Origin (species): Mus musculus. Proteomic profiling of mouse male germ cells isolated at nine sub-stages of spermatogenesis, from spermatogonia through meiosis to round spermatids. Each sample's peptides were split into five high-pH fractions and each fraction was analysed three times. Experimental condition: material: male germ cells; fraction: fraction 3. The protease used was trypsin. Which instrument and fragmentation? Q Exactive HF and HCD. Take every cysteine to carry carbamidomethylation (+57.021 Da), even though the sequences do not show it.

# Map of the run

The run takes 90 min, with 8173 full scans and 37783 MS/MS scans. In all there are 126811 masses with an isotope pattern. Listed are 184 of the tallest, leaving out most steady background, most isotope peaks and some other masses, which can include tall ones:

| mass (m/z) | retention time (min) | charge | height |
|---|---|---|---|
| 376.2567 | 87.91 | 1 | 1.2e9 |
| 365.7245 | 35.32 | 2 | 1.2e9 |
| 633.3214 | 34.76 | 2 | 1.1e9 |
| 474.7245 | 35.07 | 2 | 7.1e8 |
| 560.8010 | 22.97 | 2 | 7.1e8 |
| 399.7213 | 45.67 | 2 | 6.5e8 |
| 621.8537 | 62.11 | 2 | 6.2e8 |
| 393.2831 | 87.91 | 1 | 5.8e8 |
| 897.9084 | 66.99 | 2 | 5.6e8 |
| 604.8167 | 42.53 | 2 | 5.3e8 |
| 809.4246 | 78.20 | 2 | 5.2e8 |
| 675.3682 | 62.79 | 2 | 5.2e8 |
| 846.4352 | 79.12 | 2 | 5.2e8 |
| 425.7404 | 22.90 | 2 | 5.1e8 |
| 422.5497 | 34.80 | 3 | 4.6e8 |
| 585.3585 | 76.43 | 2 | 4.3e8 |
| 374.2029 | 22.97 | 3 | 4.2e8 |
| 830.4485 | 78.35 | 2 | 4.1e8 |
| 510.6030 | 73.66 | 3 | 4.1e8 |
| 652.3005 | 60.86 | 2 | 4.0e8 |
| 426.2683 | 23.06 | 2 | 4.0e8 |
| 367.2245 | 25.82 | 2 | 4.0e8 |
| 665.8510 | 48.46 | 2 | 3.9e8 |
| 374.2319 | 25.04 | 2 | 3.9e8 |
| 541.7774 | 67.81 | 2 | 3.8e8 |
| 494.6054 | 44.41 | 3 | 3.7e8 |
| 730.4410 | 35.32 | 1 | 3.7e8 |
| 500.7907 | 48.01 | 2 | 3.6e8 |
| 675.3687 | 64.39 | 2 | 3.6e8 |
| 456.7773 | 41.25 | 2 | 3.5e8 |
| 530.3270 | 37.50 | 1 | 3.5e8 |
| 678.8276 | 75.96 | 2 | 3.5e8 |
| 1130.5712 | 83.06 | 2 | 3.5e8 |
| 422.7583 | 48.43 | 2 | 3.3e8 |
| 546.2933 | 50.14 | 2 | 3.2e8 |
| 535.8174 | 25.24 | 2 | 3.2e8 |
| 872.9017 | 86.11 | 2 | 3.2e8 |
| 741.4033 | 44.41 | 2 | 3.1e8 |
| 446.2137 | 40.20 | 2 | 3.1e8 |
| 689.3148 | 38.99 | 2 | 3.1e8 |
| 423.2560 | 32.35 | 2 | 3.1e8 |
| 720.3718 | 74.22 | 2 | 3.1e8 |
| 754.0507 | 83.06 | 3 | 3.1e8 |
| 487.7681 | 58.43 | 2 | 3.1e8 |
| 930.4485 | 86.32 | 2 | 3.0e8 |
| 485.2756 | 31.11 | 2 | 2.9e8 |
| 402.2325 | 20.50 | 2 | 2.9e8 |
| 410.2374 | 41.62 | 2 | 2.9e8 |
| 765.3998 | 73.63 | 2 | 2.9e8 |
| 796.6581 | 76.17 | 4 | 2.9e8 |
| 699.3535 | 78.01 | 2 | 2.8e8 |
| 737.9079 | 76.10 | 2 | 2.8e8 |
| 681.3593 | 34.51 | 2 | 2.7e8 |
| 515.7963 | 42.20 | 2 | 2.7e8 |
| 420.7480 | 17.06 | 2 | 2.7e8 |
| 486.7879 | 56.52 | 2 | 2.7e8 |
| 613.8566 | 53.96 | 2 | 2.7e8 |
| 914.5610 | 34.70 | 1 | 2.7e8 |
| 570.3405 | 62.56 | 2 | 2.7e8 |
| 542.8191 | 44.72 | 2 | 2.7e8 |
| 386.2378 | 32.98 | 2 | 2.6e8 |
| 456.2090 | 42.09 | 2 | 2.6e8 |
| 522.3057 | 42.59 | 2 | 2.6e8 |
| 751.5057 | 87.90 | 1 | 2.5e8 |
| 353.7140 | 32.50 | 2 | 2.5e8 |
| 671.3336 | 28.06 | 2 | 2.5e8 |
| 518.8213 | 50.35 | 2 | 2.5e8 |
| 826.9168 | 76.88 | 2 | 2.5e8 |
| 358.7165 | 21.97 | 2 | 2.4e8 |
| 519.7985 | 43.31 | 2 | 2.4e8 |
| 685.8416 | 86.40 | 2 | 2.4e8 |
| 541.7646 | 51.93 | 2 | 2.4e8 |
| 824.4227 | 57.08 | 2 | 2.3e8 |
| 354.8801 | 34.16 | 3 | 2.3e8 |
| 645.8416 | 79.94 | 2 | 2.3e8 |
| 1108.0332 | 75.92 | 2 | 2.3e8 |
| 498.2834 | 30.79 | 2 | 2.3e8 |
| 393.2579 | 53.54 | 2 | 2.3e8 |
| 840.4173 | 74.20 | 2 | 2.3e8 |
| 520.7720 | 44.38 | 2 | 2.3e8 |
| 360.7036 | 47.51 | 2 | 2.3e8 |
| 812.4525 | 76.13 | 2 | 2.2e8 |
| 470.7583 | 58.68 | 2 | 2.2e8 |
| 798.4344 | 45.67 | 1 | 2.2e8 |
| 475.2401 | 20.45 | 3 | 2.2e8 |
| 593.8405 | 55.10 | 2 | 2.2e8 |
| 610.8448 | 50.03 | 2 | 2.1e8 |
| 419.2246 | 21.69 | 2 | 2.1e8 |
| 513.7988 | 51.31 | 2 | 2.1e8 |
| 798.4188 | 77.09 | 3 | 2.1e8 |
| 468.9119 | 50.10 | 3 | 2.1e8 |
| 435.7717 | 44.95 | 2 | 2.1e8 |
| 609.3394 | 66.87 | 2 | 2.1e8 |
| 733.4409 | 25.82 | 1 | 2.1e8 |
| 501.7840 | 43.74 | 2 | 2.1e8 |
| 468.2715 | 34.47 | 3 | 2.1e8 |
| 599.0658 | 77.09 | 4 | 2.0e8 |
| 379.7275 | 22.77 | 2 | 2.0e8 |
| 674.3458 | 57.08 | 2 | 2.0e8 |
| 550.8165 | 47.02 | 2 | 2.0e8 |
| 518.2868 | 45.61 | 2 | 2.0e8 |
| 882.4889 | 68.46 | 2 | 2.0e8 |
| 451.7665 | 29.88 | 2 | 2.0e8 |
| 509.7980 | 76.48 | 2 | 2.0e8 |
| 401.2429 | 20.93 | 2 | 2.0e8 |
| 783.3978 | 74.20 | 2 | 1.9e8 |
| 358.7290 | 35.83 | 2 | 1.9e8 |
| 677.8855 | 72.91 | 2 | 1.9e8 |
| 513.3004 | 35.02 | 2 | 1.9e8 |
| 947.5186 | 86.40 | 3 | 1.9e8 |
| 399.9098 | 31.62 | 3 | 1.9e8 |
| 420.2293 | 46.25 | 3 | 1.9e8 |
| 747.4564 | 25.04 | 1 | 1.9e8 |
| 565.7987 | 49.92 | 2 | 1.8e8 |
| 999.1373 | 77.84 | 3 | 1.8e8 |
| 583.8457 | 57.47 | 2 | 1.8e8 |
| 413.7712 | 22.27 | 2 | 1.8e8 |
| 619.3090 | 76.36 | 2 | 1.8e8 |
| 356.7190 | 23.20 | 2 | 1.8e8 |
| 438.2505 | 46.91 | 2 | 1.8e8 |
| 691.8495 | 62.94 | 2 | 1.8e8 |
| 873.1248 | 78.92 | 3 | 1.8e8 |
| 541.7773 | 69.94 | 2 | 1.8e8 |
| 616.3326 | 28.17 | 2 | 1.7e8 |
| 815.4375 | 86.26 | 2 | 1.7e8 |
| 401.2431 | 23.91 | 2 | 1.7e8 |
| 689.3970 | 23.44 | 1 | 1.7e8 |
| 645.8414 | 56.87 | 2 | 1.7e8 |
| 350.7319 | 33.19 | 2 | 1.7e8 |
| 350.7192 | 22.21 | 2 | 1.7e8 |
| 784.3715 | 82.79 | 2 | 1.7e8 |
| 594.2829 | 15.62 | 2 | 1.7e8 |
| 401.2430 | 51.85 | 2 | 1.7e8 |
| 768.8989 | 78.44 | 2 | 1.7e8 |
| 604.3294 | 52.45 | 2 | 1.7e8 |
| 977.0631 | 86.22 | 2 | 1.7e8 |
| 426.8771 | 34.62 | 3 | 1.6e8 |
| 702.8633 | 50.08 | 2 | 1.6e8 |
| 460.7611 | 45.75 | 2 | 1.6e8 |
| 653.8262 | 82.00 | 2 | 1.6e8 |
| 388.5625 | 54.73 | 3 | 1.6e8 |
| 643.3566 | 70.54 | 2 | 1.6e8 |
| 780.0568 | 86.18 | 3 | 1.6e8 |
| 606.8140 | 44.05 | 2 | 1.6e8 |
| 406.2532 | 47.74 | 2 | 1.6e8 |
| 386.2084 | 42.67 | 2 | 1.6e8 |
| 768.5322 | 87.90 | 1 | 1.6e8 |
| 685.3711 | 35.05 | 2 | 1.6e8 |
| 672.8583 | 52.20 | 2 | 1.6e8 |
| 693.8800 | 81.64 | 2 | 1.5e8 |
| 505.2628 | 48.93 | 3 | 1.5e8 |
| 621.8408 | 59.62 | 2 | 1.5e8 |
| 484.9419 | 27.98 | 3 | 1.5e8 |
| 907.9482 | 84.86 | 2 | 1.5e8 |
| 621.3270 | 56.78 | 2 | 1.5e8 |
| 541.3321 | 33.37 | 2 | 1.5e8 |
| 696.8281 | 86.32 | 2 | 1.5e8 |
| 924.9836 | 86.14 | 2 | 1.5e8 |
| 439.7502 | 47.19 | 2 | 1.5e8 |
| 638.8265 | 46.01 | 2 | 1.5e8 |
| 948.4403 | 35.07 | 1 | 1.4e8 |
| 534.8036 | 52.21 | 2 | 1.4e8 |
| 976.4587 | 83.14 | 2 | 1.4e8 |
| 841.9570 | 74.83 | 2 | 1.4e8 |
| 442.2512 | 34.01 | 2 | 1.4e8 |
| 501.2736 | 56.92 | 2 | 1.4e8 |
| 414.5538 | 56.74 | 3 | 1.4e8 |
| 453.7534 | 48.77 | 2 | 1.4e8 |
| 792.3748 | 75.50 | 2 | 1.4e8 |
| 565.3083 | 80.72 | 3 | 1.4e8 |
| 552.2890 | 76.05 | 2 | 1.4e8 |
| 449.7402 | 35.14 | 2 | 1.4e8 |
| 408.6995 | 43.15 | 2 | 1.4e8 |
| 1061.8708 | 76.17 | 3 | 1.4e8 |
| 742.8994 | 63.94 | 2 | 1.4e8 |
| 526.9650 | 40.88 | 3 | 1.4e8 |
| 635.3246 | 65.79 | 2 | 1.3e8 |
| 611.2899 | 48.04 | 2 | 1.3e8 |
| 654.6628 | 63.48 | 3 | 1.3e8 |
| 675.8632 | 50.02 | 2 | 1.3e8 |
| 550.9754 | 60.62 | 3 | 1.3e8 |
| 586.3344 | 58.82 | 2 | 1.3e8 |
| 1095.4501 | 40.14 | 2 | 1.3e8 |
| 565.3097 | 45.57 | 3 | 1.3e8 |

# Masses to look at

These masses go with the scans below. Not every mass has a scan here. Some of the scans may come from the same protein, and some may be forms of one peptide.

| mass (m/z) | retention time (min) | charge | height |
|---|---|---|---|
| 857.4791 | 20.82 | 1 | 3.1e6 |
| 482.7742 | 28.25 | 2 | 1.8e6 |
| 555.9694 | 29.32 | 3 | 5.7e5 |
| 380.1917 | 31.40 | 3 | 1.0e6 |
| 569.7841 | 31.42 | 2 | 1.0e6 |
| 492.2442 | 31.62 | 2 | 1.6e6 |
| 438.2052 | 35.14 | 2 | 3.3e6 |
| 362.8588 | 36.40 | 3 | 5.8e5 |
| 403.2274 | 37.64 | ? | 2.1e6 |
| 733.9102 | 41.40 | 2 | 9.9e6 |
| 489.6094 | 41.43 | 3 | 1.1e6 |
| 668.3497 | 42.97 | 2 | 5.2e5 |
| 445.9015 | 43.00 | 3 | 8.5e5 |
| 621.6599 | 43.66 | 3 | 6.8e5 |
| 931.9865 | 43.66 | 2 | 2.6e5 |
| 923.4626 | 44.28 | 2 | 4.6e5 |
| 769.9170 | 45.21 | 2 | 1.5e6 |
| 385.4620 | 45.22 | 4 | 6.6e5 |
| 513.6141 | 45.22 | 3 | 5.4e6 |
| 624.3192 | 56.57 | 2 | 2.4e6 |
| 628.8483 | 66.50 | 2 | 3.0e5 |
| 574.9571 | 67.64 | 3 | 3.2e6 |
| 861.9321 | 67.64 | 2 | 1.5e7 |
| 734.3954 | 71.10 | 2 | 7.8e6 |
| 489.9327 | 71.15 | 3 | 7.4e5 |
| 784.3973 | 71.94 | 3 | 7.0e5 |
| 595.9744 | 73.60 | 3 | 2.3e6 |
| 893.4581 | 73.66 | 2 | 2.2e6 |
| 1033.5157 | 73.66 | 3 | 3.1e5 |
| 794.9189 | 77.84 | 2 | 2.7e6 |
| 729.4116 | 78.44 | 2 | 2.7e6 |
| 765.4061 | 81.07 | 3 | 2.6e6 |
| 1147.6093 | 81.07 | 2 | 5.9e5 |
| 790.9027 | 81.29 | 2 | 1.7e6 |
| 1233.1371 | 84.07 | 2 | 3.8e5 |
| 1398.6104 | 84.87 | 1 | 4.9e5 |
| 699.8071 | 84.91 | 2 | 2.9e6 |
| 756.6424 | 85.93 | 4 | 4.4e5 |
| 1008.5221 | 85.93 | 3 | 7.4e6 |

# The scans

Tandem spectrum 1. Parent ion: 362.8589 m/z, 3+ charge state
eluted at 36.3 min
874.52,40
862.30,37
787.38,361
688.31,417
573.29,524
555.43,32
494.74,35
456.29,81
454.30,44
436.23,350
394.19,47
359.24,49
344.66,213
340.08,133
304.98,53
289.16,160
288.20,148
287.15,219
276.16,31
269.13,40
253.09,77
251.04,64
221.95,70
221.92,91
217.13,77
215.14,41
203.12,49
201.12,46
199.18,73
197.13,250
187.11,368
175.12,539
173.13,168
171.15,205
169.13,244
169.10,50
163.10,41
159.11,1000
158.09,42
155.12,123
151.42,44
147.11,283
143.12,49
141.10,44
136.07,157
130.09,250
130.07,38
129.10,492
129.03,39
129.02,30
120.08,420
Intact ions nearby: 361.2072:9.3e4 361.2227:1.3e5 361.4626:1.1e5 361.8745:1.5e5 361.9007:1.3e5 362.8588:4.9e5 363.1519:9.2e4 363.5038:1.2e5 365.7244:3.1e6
ID: LSVVDHFNR, 99%
Peak assignments:
internal SV-CO	159.11
y1+	175.12
y4+	573.29
imm(F)	120.08
y5+	688.31
internal SV	187.11
y6+	787.38
y3+	436.23
y4++	287.15
y5++	344.66
a2+	173.13
y2+	289.16
internal DH	253.09
internal SV-H2O	169.10
y6++	394.19
b2+	201.12
y1-NH3+	158.09

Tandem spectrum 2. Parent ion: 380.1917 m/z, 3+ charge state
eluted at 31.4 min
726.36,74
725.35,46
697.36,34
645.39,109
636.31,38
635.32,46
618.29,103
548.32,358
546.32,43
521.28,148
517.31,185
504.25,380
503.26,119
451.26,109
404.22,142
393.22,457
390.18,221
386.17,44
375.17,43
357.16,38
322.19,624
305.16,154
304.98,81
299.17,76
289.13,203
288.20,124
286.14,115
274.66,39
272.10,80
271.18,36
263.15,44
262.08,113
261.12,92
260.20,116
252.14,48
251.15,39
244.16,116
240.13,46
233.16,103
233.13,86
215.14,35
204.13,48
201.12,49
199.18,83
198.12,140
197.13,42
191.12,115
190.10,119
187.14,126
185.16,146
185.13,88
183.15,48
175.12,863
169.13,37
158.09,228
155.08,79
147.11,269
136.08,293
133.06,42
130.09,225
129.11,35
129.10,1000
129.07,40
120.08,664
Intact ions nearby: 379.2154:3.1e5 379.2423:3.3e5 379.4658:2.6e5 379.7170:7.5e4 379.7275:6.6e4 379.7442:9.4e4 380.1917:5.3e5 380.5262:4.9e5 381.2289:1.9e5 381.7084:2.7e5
ID: KCTLDQAFR, 99%
Peak assignments:
y1+	175.12
imm(F)	120.08
y2+	322.19
y3+	393.22
y4-NH3+	504.25
y1-NH3+	158.09
b3+	390.18
b2+	289.13
y2-NH3+	305.16
y4+	521.28
internal TL-CO	187.14
b4+	503.26
internal CT	262.08
b5+	618.29
b2-NH3+	272.10
b4++	252.14
internal CTL	375.17
internal TL-H2O	197.13
internal CTL-H2O	357.16
y5+	636.31
internal TL	215.14
imm(R)	129.11

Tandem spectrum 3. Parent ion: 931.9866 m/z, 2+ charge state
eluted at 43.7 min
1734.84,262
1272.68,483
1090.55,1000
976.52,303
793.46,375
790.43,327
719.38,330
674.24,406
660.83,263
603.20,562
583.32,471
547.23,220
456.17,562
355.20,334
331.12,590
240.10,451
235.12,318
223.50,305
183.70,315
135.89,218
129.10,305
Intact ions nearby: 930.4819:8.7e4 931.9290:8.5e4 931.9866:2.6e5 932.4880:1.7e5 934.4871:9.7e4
ID: SNEFIITQHPLPHTTK, 90%
Peak assignments:
b3+	331.12
y11+	1272.68
y5+	583.32
y7+	793.46
y1-H2O+	129.10

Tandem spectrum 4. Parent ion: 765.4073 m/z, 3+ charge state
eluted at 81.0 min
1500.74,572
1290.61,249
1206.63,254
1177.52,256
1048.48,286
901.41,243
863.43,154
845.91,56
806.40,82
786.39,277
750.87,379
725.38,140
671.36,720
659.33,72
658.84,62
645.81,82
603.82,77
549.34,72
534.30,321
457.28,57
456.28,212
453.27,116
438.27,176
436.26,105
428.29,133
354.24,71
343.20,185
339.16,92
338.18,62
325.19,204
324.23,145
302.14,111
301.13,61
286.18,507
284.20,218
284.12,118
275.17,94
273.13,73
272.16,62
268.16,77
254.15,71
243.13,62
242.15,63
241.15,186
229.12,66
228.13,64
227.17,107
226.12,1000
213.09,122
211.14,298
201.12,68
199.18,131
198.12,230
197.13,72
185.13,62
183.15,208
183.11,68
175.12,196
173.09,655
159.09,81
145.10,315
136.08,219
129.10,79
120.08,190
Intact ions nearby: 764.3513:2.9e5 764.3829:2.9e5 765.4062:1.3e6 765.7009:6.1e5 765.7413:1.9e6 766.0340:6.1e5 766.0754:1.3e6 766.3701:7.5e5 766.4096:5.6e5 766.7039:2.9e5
ID: TAILGLPQPLLEFN[Deamidated]DHPVYR, 98%
Peak assignments:
internal PQ	226.12
y5+	671.36
b2+	173.09
y12+	1500.74
b3+	286.18
y12++	750.87
y4+	534.30
a2+	145.10
internal LP	211.14
y8+	1048.48
y6+	786.39
y9+	1177.52
y10+	1290.61
y7+	901.41
internal PQ-CO	198.12
imm(Y)	136.08
internal ILG	284.20
b5+	456.28
internal LP-CO	183.15
y1+	175.12
imm(F)	120.08
b5-H2O+	438.27
y14++	863.43
internal PLL	324.23
a5+	428.29
internal IL-CO	199.18
internal PLLE	453.27
internal IL	227.17
internal LPQP	436.26
y13-NH3++	806.40
y10++	645.81
b3-H2O+	268.16
internal PV	197.13
internal PQPLL	549.34
internal LE	243.13
y2+	338.18
internal AI	185.13

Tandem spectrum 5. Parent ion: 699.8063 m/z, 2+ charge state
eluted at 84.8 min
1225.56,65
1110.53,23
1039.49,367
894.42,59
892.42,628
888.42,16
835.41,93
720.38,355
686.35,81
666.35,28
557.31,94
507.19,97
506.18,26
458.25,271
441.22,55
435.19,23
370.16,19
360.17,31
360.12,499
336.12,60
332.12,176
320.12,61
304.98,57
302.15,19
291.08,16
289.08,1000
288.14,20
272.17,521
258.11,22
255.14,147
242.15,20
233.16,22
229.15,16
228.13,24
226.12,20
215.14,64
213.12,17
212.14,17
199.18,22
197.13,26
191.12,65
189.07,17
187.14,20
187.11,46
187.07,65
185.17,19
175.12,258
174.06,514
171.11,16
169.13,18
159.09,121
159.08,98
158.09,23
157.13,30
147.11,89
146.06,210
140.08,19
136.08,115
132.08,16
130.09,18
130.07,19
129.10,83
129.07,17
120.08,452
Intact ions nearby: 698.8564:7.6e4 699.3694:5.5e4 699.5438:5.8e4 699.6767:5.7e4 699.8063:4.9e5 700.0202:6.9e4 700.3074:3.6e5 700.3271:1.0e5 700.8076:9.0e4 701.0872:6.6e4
ID: [Acetyl]-MDAFGDYVWPR, 99%
Peak assignments:
b2+	289.08
y7+	892.42
y2+	272.17
b1+	174.06
b3+	360.12
imm(F)	120.08
y8+	1039.49
y5+	720.38
y3+	458.25
y1+	175.12
a1+	146.06
a3+	332.12
y2-NH3+	255.14
imm(W)	159.09
imm(Y)	136.08
internal DA-CO	159.08
b4+	507.19
y4+	557.31
y6+	835.41
internal DA	187.07
y10+	1225.56
internal FGD	320.12
internal GDY	336.12
y3-NH3+	441.22
y9+	1110.53
internal GDYV	435.19
y1-NH3+	158.09

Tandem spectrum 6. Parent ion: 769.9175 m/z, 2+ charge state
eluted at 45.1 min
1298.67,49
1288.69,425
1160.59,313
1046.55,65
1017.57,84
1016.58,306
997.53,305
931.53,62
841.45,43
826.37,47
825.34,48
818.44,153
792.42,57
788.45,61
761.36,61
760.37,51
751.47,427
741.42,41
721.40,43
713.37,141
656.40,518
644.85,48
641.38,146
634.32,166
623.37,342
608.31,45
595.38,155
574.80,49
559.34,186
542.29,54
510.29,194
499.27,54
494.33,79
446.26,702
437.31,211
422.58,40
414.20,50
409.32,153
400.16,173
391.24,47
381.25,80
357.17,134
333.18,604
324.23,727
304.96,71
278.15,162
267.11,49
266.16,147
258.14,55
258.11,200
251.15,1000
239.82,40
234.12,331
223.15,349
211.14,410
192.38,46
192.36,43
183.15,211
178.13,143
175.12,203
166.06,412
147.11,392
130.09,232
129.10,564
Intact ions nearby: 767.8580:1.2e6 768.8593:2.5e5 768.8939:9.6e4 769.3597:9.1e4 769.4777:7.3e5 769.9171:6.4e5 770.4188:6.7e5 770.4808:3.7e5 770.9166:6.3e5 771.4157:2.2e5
ID: LHKNDIAINELMK, 99%
Peak assignments:
b2+	251.15
y1-H2O+	129.10
y11+	1288.69
y1+	147.11
a2+	223.15
y10+	1160.59
y1-NH3+	130.09
b9++	510.29
y5+	634.32
y2+	278.15
y7+	818.44
y12++	713.37
internal INE	357.17
y9+	1046.55
y8+	931.53
internal NDIA	414.20
y11++	644.85
y3+	391.24
b5+	608.31
b6+	721.40

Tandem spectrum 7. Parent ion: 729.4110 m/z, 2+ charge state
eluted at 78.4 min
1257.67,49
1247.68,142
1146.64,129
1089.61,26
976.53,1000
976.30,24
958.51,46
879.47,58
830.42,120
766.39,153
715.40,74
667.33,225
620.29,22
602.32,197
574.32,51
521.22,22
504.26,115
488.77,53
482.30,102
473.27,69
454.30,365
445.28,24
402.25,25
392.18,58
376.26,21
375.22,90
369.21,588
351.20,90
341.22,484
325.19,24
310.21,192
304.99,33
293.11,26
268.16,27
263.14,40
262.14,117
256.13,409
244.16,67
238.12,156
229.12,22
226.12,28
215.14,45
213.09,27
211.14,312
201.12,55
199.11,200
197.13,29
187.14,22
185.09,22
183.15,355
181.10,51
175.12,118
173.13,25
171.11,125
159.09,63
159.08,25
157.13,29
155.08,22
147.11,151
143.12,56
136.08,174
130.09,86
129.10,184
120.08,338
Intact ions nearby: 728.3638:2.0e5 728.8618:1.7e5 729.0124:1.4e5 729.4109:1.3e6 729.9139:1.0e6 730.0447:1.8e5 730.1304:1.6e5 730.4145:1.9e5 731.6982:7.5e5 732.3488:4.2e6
ID: LPTGIPIVYELDK, 99%
Peak assignments:
y8+	976.53
b4+	369.21
a4+	341.22
internal PTG	256.13
a5+	454.30
a2+	183.15
b2+	211.14
y5+	667.33
internal PT	199.11
internal PIVYE	602.32
internal PIV	310.21
y1-H2O+	129.10
imm(Y)	136.08
internal PTG-H2O	238.12
y6+	766.39
y1+	147.11
y11+	1247.68
y10+	1146.64
internal GI	171.11
y2+	262.14
y4+	504.26
b5+	482.30
y3+	375.22
b4-H2O+	351.20
y1-NH3+	130.09
internal PIVYEL	715.40
internal PIVY	473.27
internal VYE	392.18
y7+	879.47
internal GI-CO	143.12
internal LD-CO	201.12
y8++	488.77
internal PT-H2O	181.10
y8-H2O+	958.51
internal VY	263.14
internal GIP	268.16
internal YE	293.11
y9+	1089.61
internal TG	159.08
internal LD	229.12
internal YELD	521.22

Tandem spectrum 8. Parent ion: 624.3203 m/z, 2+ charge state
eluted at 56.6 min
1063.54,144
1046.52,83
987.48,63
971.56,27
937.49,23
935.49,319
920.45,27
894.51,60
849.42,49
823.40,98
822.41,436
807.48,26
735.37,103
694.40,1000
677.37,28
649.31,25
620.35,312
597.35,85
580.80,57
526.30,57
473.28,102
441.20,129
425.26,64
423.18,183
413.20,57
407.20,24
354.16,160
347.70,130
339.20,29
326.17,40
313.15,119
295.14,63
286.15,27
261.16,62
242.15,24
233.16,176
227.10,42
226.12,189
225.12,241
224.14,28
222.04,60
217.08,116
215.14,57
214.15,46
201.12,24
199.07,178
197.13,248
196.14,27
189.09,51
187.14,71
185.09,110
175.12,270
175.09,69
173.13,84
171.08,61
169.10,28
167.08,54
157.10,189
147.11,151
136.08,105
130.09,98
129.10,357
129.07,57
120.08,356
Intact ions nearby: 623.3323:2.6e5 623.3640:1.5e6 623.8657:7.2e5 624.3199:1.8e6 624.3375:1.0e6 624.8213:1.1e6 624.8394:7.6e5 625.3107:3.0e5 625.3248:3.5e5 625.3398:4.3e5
ID: SPQLSDFGLQR, 99%
Peak assignments:
y7+	822.41
imm(F)	120.08
y8+	935.49
y5+	620.35
y1+	175.12
a2+	157.10
y9+	1063.54
b3+	313.15
b2+	185.09
y6+	735.37
y4+	473.28
y9-NH3+	1046.52
b3-H2O+	295.14
y10++	580.80
b2-H2O+	167.08
internal PQL	339.20

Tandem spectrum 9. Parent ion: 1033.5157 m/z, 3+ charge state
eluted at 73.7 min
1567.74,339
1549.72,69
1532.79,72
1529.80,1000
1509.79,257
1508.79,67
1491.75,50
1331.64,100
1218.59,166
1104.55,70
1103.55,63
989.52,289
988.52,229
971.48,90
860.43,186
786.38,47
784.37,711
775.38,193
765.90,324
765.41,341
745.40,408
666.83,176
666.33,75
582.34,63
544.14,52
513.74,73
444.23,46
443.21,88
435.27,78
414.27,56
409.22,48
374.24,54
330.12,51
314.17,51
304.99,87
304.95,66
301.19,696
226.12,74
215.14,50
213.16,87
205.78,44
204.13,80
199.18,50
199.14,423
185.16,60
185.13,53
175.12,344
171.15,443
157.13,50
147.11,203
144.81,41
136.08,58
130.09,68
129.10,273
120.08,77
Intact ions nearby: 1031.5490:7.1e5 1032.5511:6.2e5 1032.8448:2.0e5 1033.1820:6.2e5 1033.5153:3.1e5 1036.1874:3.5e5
ID: no peptide assigned

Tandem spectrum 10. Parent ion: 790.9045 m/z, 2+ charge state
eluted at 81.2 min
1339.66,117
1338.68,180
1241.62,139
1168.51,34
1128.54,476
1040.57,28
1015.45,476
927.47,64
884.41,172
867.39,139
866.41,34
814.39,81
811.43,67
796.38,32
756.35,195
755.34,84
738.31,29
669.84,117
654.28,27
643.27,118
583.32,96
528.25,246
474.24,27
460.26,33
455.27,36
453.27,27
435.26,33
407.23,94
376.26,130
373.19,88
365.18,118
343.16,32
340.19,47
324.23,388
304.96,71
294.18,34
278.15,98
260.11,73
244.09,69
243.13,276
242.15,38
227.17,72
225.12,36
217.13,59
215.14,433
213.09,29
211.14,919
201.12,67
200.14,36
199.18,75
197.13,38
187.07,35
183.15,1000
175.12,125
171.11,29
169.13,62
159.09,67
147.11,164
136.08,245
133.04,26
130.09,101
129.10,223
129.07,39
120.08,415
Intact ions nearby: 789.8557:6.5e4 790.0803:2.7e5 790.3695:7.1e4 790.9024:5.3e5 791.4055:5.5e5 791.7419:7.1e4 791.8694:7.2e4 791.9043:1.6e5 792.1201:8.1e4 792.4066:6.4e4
ID: LEPLLMQLDYSMK, 99%
Peak assignments:
internal PL-CO	183.15
internal PL	211.14
y8+	1015.45
y9+	1128.54
a2+	215.14
internal PLL	324.23
b2+	243.13
y4+	528.25
imm(Y)	136.08
y1-H2O+	129.10
y6+	756.35
y11+	1338.68
y7+	884.41
y1+	147.11
y7-NH3+	867.39
y10+	1241.62
y3+	365.18
y5+	643.27
y11++	669.84
y1-NH3+	130.09
y2+	278.15
internal LMQ	373.19
internal LL-CO	199.18
internal MQ	260.11
internal LL	227.17
b3+	340.19
internal QL	242.15
b2-H2O+	225.12
internal PLLM	455.27
y7-H2O+	866.41
b4-H2O+	435.26
b4+	453.27

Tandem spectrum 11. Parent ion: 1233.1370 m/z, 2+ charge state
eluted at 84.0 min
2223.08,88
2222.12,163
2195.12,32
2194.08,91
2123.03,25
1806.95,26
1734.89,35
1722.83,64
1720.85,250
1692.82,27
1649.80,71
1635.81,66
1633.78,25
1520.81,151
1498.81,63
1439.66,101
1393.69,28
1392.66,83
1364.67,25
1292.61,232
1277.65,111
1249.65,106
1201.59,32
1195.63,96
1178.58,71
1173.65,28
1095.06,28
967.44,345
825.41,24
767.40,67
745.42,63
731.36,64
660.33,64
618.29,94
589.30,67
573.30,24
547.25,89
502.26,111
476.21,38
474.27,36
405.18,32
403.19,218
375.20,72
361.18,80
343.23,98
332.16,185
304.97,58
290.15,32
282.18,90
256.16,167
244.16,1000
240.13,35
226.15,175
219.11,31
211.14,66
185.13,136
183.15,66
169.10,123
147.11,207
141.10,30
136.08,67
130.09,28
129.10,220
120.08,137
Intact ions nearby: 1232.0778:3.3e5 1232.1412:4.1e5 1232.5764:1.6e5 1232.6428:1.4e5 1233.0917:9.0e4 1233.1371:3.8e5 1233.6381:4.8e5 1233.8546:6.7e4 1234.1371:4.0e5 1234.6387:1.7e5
ID: IAAFADAAVDPIDFPLAPAYAVPK, carrying a sodium ion in place of a proton (+21.982 Da) at an undetermined site, 90%
Peak assignments:
y2+	244.16
b10+	967.44
b17+	1720.85
b13+	1292.61
y1-H2O+	129.10
y1+	147.11
internal PAY	332.16
y2-H2O+	226.15
b3+	256.16
b22+	2222.12
imm(F)	120.08
b2+	185.13
internal AP	169.10
internal PAYAV	502.26
b14+	1439.66
y3+	343.23
internal PLA	282.18
internal AAFA	361.18
b16+	1649.80
imm(Y)	136.08
b6+	589.30
internal PI-CO	183.15
internal PI	211.14
y15+	1635.81
b7+	660.33
b8+	731.36
y14+	1498.81
y7+	745.42
b5+	474.27
internal APA	240.13
y16+	1734.89
internal AFAD	405.18
internal AAF	290.15
internal AF	219.11
internal AP-CO	141.10
y11+	1173.65
y1-NH3+	130.09
b21+	2123.03

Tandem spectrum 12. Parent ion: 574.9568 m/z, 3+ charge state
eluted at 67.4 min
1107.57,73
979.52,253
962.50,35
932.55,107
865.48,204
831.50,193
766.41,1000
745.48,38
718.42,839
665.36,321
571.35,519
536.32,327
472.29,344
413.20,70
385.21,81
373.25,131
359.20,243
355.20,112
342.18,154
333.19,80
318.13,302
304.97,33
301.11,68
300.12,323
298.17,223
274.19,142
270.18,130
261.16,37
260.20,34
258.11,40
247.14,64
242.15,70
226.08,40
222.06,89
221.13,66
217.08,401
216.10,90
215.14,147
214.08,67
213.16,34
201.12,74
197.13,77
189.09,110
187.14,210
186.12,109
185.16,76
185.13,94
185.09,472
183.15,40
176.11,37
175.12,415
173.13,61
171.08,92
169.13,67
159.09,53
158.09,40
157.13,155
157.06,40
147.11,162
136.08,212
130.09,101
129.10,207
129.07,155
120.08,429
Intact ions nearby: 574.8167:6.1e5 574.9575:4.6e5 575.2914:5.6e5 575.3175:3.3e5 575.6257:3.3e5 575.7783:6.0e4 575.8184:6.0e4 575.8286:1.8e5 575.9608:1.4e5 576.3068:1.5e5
ID: [Acetyl]-AALGSSSQNVTEYVVR, 99%
Peak assignments:
y6+	766.41
b2+	185.09
y1+	175.12
y4+	536.32
y5+	665.36
y8+	979.52
b3+	298.17
imm(Y)	136.08
y7+	865.48
internal QNV	342.18
y2+	274.19
y3+	373.25
a3+	270.18
b4+	355.20
y9+	1107.57
internal ALG	242.15
y1-NH3+	158.09
y8-NH3+	962.50
Probably mixed in: TDTLFVLPSR, charge 2, m/z 574.82; its peaks: b2+ 217.08, b3+ 318.13, y3+ 359.20, y4+ 472.29, y5+ 571.35, y6+ 718.42, y7+ 831.50, y8+ 932.55

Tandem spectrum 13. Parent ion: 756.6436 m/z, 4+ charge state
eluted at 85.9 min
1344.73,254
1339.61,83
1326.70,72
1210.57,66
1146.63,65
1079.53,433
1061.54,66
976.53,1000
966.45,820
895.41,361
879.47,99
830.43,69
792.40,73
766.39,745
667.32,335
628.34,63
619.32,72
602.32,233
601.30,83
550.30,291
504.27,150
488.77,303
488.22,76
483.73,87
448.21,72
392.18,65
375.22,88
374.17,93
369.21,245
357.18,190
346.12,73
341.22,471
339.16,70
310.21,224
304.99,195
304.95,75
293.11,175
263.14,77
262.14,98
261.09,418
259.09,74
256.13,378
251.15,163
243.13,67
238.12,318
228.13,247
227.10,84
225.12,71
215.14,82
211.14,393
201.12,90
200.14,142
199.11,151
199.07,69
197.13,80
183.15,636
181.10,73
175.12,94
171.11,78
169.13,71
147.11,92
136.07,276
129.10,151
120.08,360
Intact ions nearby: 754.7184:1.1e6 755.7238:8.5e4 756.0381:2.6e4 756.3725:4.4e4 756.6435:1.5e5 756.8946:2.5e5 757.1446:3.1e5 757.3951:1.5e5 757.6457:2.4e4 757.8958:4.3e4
Relative to scan 7, the neutral mass is about 1565.74 Da heavier. The peaks in common include that scan's y2+, y3+, y4+, y5+, y7+, y8+, y8++ and y10+.
ID: HLEGLSEEAIMELNLPTGIPIVYELDK, 99%
Peak assignments:
y8+	976.53
b9+	966.45
internal LP-CO	183.15
internal LNL	341.22
b10+	1079.53
internal ME	261.09
internal LP	211.14
internal PTG	256.13
b8+	895.41
y5+	667.32
internal PTG-H2O	238.12
y8++	488.77
b5+	550.30
imm(Y)	136.07
y12+	1344.73
internal LN	228.13
internal LPTG	369.21
internal PIVYE	602.32
internal PIV	310.21
internal ELN	357.18
internal YE	293.11
b2+	251.15
internal PT	199.11
y1-H2O+	129.10
y4+	504.27
internal LN-CO	200.14
y7+	879.47
y2+	262.14
internal IME	374.17
y1+	147.11
internal LS	201.12
y3+	375.22
b9++	483.73
b12+	1339.61
internal LE-CO	215.14
internal GL	171.11
internal VY	263.14
internal MELN	488.22
internal EE	259.09
internal PT-H2O	181.10
internal SEE	346.12
b8++	448.21
b6-H2O+	619.32
y12-H2O+	1326.70
internal LE-H2O	225.12
internal ELN-H2O	339.16
internal LE	243.13
b10-H2O+	1061.54
b11+	1210.57
internal VYE	392.18
y10+	1146.63

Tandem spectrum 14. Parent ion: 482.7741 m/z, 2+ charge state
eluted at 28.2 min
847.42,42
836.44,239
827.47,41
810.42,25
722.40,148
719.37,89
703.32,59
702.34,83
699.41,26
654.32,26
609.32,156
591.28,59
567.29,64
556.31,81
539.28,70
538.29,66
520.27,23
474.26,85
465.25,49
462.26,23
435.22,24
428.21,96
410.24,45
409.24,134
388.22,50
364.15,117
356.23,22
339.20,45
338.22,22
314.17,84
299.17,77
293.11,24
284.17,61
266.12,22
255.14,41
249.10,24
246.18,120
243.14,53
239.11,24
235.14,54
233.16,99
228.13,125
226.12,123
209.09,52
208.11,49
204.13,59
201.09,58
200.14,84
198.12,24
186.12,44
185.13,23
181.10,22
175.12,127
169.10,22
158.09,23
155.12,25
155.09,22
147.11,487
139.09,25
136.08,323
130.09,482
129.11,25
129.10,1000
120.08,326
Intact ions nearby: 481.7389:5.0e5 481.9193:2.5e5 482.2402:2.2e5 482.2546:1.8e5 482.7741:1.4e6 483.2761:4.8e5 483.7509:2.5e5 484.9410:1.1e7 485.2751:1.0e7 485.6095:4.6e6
ID: KNLAEYVK, 99%
Peak assignments:
y1-H2O+	129.10
y1+	147.11
y1-NH3+	130.09
imm(Y)	136.08
y7+	836.44
y5+	609.32
y6+	722.40
y3+	409.24
internal NL	228.13
b2-NH3+	226.12
y2+	246.18
internal AEY	364.15
internal NLAE	428.21
b6+	719.37
precursor-NH3++	474.26
internal NL-CO	200.14
internal LAE	314.17
b6-NH3+	702.34
b5+	556.31
internal NLA	299.17
b5-NH3+	539.28
y4+	538.29
internal AE	201.09
b2+	243.14
b4-NH3+	410.24
b3-NH3+	339.20
internal EY	293.11
y4-H2O+	520.27
internal LA	185.13
b3+	356.23
b3-H2O+	338.22

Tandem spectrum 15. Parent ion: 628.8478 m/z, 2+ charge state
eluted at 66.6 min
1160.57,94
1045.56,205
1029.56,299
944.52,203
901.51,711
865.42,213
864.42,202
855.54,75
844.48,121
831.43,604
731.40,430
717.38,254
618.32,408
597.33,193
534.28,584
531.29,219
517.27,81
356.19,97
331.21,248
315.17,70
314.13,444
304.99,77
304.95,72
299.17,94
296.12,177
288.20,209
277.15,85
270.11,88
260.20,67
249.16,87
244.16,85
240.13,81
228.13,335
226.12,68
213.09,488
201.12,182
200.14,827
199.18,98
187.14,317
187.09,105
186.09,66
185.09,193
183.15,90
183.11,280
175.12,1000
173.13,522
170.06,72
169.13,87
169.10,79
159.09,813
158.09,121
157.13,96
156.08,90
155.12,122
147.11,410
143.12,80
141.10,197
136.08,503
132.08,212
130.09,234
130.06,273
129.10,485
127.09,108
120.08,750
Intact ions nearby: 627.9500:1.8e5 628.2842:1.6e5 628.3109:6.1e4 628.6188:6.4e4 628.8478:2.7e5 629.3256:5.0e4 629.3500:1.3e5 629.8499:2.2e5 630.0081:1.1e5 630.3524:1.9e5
ID: NLQGLLSAEGVR, 99%
Peak assignments:
y1+	175.12
a2+	200.14
y9+	901.51
y7+	731.40
y6+	618.32
b2+	228.13
y10+	1029.56
y3+	331.21
y5+	531.29
y8+	844.48
y1-NH3+	158.09
b3+	356.19
internal LQG	299.17

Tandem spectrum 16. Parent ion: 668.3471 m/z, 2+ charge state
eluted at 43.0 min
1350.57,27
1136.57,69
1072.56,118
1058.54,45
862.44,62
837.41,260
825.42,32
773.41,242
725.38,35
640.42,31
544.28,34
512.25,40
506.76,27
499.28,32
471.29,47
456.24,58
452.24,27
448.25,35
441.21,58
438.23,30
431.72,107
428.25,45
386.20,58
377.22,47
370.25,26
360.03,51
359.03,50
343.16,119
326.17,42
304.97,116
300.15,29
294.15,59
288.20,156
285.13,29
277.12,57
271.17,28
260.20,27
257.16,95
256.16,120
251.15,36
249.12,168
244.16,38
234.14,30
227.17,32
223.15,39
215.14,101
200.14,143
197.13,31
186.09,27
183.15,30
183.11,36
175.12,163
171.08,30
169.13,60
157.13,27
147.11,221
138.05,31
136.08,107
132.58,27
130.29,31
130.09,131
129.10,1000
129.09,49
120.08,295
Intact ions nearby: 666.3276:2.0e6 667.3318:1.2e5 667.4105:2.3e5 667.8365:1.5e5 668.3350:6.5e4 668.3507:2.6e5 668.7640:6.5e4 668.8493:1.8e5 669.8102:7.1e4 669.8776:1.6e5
ID: AKGEIPEVAFM[Oxidation]K, 99%
Peak assignments:
y1-H2O+	129.10
imm(F)	120.08
y7+	837.41
y7-CH4SO+	773.41
y1+	147.11
b2+	200.14
y1-NH3+	130.09
y10-CH4SO+	1072.56
b3+	257.16
y2+	294.15
b4+	386.20
y3+	441.21
y2-NH3+	277.12
a5+	471.29
y3-CH4SO+	377.22
internal KGEI	428.25
internal PEV	326.17
y4+	512.25
b2-NH3+	183.11
y4-CH4SO+	448.25
b7+	725.38
internal PEVAF	544.28
b5+	499.28
internal GEI	300.15

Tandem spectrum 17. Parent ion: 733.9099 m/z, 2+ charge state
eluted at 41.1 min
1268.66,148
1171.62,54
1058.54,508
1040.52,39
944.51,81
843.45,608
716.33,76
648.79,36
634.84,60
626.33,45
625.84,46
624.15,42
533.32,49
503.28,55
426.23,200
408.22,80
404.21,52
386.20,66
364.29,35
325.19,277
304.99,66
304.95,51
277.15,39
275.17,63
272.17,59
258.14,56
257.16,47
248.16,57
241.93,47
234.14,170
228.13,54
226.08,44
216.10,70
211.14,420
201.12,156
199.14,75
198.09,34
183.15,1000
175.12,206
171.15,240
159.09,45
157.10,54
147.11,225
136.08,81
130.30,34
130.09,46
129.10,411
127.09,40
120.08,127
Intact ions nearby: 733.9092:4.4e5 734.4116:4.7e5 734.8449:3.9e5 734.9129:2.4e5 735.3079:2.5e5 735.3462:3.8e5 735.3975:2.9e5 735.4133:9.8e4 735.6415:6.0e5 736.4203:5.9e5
ID: VVPINTPTAAVEQK, 99%
Peak assignments:
y8+	843.45
y10+	1058.54
y1-H2O+	129.10
internal PIN	325.19
a2+	171.15
y1+	147.11
internal PINT	426.23
b2+	199.14
y3-H2O+	386.20
y2+	275.17
y12++	634.84
y2-NH3+	258.14
y4+	503.28
y11+	1171.62
y3+	404.21
y2-H2O+	257.16
y12-H2O++	625.84
y1-NH3+	130.09
y12-NH3++	626.33

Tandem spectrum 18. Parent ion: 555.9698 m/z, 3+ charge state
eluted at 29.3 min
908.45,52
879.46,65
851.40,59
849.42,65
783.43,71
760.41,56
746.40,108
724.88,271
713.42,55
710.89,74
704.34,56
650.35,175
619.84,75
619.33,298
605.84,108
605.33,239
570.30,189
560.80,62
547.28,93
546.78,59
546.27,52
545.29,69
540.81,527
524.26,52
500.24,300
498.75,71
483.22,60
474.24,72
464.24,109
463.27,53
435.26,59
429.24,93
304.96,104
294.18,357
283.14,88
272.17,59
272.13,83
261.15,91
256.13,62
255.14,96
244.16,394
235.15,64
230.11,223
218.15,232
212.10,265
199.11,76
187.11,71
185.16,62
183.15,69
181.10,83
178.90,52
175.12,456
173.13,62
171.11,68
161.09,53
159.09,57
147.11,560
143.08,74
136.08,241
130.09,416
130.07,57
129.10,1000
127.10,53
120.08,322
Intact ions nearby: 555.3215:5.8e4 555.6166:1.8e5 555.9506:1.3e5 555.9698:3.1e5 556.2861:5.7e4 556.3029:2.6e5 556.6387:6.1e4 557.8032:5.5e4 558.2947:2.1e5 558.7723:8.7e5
ID: RDLDINRPGTVPNAK, 85%
Peak assignments:
y1-H2O+	129.10
y1+	147.11
y1-NH3+	130.09
b4+	500.24
b11++	619.33
b13++	724.88
y2+	218.15
y14-H2O++	746.40
y4+	429.24
internal PNA	283.14
b2+	272.13
y8+	783.43
internal PGT	256.13
b10-H2O++	560.80
b4-NH3+	483.22
b14++	760.41

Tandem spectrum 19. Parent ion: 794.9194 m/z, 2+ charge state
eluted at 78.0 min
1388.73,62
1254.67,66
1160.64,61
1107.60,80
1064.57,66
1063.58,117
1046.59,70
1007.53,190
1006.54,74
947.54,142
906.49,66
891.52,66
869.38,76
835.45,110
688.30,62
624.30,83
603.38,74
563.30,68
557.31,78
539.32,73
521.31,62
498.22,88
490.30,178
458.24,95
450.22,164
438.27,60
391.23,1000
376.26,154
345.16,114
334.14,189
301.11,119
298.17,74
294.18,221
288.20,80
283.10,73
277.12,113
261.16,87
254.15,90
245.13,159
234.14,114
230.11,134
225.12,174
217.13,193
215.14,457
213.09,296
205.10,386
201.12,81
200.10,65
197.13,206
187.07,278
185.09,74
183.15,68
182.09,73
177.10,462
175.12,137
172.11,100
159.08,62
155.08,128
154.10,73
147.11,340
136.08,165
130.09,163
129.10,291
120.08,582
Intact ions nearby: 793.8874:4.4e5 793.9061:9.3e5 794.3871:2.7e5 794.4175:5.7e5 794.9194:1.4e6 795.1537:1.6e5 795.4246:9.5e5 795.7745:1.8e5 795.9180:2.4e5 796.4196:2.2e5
ID: ELGENVNMVLVPFK, 99%
Peak assignments:
y3+	391.23
imm(F)	120.08
a2+	215.14
y1+	147.11
y1-H2O+	129.10
y2+	294.18
y4+	490.30
b2-H2O+	225.12
y1-NH3+	130.09
y8+	947.54
internal GEN	301.11
internal VNM	345.16
internal NMVL	458.24
b6-H2O+	624.30
b8-H2O+	869.38
y5+	603.38
internal GEN-H2O	283.10
y10+	1160.64
Probably mixed in: GFEFVTASALISESK, charge 2, m/z 793.40; its peaks: b2+ 205.10, y2+ 234.14, b3+ 334.14, y4+ 450.22, y5+ 563.30, y10+ 1006.54

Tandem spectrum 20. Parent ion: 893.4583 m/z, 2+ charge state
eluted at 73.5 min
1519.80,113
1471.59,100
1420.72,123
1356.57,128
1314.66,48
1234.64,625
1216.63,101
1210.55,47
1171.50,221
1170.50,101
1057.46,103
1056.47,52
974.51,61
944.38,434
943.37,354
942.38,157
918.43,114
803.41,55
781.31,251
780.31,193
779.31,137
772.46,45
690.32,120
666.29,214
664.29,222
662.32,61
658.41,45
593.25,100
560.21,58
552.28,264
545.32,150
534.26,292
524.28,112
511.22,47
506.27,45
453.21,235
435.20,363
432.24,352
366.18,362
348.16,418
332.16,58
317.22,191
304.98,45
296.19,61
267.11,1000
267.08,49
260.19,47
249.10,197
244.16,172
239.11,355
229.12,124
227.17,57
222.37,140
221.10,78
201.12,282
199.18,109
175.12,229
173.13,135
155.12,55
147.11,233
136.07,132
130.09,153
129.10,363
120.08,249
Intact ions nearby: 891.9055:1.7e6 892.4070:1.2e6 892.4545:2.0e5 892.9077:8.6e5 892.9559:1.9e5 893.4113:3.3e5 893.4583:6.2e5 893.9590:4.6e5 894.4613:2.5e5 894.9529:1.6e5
ID: HEVSVPYAMNLLN[Deamidated]GIK, 99%
Peak assignments:
b2+	267.11
y11+	1234.64
b3-H2O+	348.16
b4-H2O+	435.20
y1-H2O+	129.10
b3+	366.18
a2+	239.11
y4+	432.24
b5-H2O+	534.26
internal EV-CO	201.12
b5+	552.28
b4+	453.21
y1+	147.11
b2-H2O+	249.10
y3+	317.22
y1-NH3+	130.09
y5+	545.32
imm(Y)	136.07
internal EV	229.12
internal PYAMNL	690.32
y14+	1519.80
a5+	524.28
internal LL-CO	199.18
y9+	974.51
internal PYA	332.16
internal LL	227.17
y2+	260.19
y7+	772.46
y6+	658.41

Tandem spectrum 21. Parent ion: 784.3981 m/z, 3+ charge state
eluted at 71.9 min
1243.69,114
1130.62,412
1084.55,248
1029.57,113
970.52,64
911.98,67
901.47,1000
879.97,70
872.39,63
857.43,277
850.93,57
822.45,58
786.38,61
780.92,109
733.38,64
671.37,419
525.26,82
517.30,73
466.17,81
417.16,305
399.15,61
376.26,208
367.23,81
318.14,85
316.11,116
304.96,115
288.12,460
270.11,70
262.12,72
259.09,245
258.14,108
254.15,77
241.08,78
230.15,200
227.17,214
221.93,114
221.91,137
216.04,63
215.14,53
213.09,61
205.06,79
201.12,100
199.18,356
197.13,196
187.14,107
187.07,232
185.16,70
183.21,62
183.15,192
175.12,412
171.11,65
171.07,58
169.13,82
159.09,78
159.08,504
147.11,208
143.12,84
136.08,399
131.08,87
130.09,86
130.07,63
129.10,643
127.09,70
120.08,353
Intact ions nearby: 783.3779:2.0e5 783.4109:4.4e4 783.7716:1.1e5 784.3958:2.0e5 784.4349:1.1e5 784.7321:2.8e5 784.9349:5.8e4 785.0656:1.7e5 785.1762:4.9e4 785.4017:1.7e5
ID: TGEEINFGM[Oxidation]LITKPASEGATLR, 99%
Peak assignments:
y9+	901.47
b2+	159.08
b3+	288.12
y1+	175.12
y11+	1130.62
imm(F)	120.08
b4+	417.16
internal GEE	316.11
y12+	1243.69
y10+	1029.57
y15++	780.92
a2+	131.08
internal GM[Oxidation]L	318.14
internal NFGM[Oxidation]	466.17
y5+	517.30
b3-H2O+	270.11
y7+	733.38
b4-H2O+	399.15

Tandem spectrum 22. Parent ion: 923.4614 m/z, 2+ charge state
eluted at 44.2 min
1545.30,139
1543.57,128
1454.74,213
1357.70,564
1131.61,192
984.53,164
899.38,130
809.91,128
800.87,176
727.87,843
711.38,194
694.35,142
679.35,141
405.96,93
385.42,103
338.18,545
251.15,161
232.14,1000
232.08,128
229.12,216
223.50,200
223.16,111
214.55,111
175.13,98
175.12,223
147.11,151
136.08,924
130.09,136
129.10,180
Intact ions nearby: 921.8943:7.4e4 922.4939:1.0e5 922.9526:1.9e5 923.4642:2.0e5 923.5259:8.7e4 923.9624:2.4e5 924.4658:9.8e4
ID: IDYPPEFHQRPGYVK, 99%
Peak assignments:
imm(Y)	136.08
y12++	727.87
y11+	1357.70
b2+	229.12
y12+	1454.74
y9+	1131.61
y1-H2O+	129.10
b13++	800.87
y8+	984.53
y1+	147.11
y11++	679.35
y1-NH3+	130.09

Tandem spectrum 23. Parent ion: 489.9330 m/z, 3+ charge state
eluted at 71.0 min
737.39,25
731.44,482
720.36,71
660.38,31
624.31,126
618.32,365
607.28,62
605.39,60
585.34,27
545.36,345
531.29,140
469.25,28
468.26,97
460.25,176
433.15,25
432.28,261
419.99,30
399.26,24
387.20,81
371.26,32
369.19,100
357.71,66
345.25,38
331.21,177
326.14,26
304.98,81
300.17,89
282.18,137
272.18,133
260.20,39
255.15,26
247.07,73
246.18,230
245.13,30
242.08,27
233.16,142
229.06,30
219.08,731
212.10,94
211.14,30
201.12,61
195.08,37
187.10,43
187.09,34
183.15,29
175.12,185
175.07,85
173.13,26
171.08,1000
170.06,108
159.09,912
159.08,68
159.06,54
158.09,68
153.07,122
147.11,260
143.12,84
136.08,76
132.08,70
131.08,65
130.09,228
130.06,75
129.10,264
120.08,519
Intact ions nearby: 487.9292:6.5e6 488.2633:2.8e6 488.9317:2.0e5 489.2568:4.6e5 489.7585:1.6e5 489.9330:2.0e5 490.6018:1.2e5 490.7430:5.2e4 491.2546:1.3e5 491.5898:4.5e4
Against scan 15, this peptide measures about 211.10 Da heavier. The peaks in common include scan 15's y1+, y3+, y5+ and y6+.
ID: NPNLQGLLSAEGVR, 99%
Peak assignments:
y6+	618.32
y1+	175.12
y3+	331.21
y4+	460.25
y5+	531.29
b6+	624.31
b2+	212.10
b7-NH3+	720.36
y1-NH3+	158.09
b6-NH3+	607.28
b2-NH3+	195.08
b3+	326.14
b7+	737.39

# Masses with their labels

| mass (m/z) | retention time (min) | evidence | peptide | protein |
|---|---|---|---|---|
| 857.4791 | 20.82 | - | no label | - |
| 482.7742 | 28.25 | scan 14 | KNLAEYVK | Nxf1 |
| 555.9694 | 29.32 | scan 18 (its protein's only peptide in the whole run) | RDLDINRPGTVPNAK | Ndrg4 (or a close relative) (rests on one peptide) |
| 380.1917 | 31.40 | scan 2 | KCTLDQAFR | Thoc1 |
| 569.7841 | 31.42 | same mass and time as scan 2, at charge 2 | KCTLDQAFR | Thoc1 |
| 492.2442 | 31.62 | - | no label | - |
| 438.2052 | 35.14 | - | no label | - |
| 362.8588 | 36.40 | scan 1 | LSVVDHFNR | Psmd7 |
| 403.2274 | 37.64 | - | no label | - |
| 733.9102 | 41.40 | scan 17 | VVPINTPTAAVEQK | Wdr6 |
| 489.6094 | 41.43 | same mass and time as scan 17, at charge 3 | VVPINTPTAAVEQK | Wdr6 |
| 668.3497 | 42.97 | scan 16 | AKGEIPEVAFM[Oxidation]K | Nxf1 |
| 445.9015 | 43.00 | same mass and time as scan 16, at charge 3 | AKGEIPEVAFM[Oxidation]K | Nxf1 |
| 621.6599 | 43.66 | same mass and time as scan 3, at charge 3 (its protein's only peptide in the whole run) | SNEFIITQHPLPHTTK | Ptprg (rests on one peptide) |
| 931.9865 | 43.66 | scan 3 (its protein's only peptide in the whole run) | SNEFIITQHPLPHTTK | Ptprg (rests on one peptide) |
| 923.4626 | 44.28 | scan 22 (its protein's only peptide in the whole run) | IDYPPEFHQRPGYVK | Ythdc1 (rests on one peptide) |
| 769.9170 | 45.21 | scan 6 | LHKNDIAINELMK | Psmd7 |
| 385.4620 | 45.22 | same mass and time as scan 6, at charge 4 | LHKNDIAINELMK | Psmd7 |
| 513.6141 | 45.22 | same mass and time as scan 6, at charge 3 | LHKNDIAINELMK | Psmd7 |
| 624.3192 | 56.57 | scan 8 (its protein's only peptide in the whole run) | SPQLSDFGLQR | Ska3 (rests on one peptide) |
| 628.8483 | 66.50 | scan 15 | NLQGLLSAEGVR | Msto1 |
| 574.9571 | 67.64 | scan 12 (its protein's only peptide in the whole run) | [Acetyl]-AALGSSSQNVTEYVVR | Gtf2f1 (rests on one peptide) |
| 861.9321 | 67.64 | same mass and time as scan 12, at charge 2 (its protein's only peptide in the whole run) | [Acetyl]-AALGSSSQNVTEYVVR | Gtf2f1 (rests on one peptide) |
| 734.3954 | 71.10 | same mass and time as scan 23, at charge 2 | NPNLQGLLSAEGVR | Msto1 |
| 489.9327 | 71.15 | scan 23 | NPNLQGLLSAEGVR | Msto1 |
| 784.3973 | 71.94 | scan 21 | TGEEINFGM[Oxidation]LITKPASEGATLR | Mre11 |
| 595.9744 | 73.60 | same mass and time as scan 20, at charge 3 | HEVSVPYAMNLLN[Deamidated]GIK | Rbm7 |
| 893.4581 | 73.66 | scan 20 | HEVSVPYAMNLLN[Deamidated]GIK | Rbm7 |
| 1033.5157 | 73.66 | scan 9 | no label | - |
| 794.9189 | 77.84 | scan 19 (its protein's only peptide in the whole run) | ELGENVNMVLVPFK | St3gal1 (rests on one peptide) |
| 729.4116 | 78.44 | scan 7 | LPTGIPIVYELDK | Pgam1 |
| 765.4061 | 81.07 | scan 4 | TAILGLPQPLLEFN[Deamidated]DHPVYR | Xpo5 |
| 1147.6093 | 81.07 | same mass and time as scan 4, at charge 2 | TAILGLPQPLLEFN[Deamidated]DHPVYR | Xpo5 |
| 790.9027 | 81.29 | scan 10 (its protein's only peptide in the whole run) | LEPLLMQLDYSMK | Retreg2 (rests on one peptide) |
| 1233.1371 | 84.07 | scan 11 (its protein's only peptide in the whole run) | IAAFADAAVDPIDFPLAPAYAVPK plus a sodium ion in place of a proton (+21.982 Da), site not determined | Acat1 (rests on one peptide) |
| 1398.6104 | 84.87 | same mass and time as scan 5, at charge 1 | [Acetyl]-MDAFGDYVWPR | Wdr6 |
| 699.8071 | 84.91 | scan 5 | [Acetyl]-MDAFGDYVWPR | Wdr6 |
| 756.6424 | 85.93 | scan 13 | HLEGLSEEAIMELNLPTGIPIVYELDK | Pgam1 |
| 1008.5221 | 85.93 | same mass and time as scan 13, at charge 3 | HLEGLSEEAIMELNLPTGIPIVYELDK | Pgam1 |

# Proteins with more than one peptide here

- Scans 1 and 6: 2 peptides of 26S proteasome non-ATPase regulatory subunit 7 (Psmd7, P26516). These scans cover residues 17-25 and 101-113 of its 321 residues.
- Scans 5 and 17: 2 peptides of tRNA (34-2'-O)-methyltransferase regulator WDR6 (Wdr6, Q99ME2). These scans cover residues 1-11 and 419-432 of its 1125 residues.
- Scans 7 and 13: 2 peptides of Phosphoglycerate mutase 1 (Pgam1, Q9DBJ1). These scans cover residues 196-222 of its 254 residues.
- Scans 14 and 16: 2 peptides of Nuclear RNA export factor 1 (Nxf1, Q99JX7). These scans cover residues 429-436 and 607-618 of its 618 residues.
- Scans 15 and 23: 2 peptides of Protein misato homolog 1 (Msto1, Q2YDW2). These scans cover residues 112-125 of its 556 residues.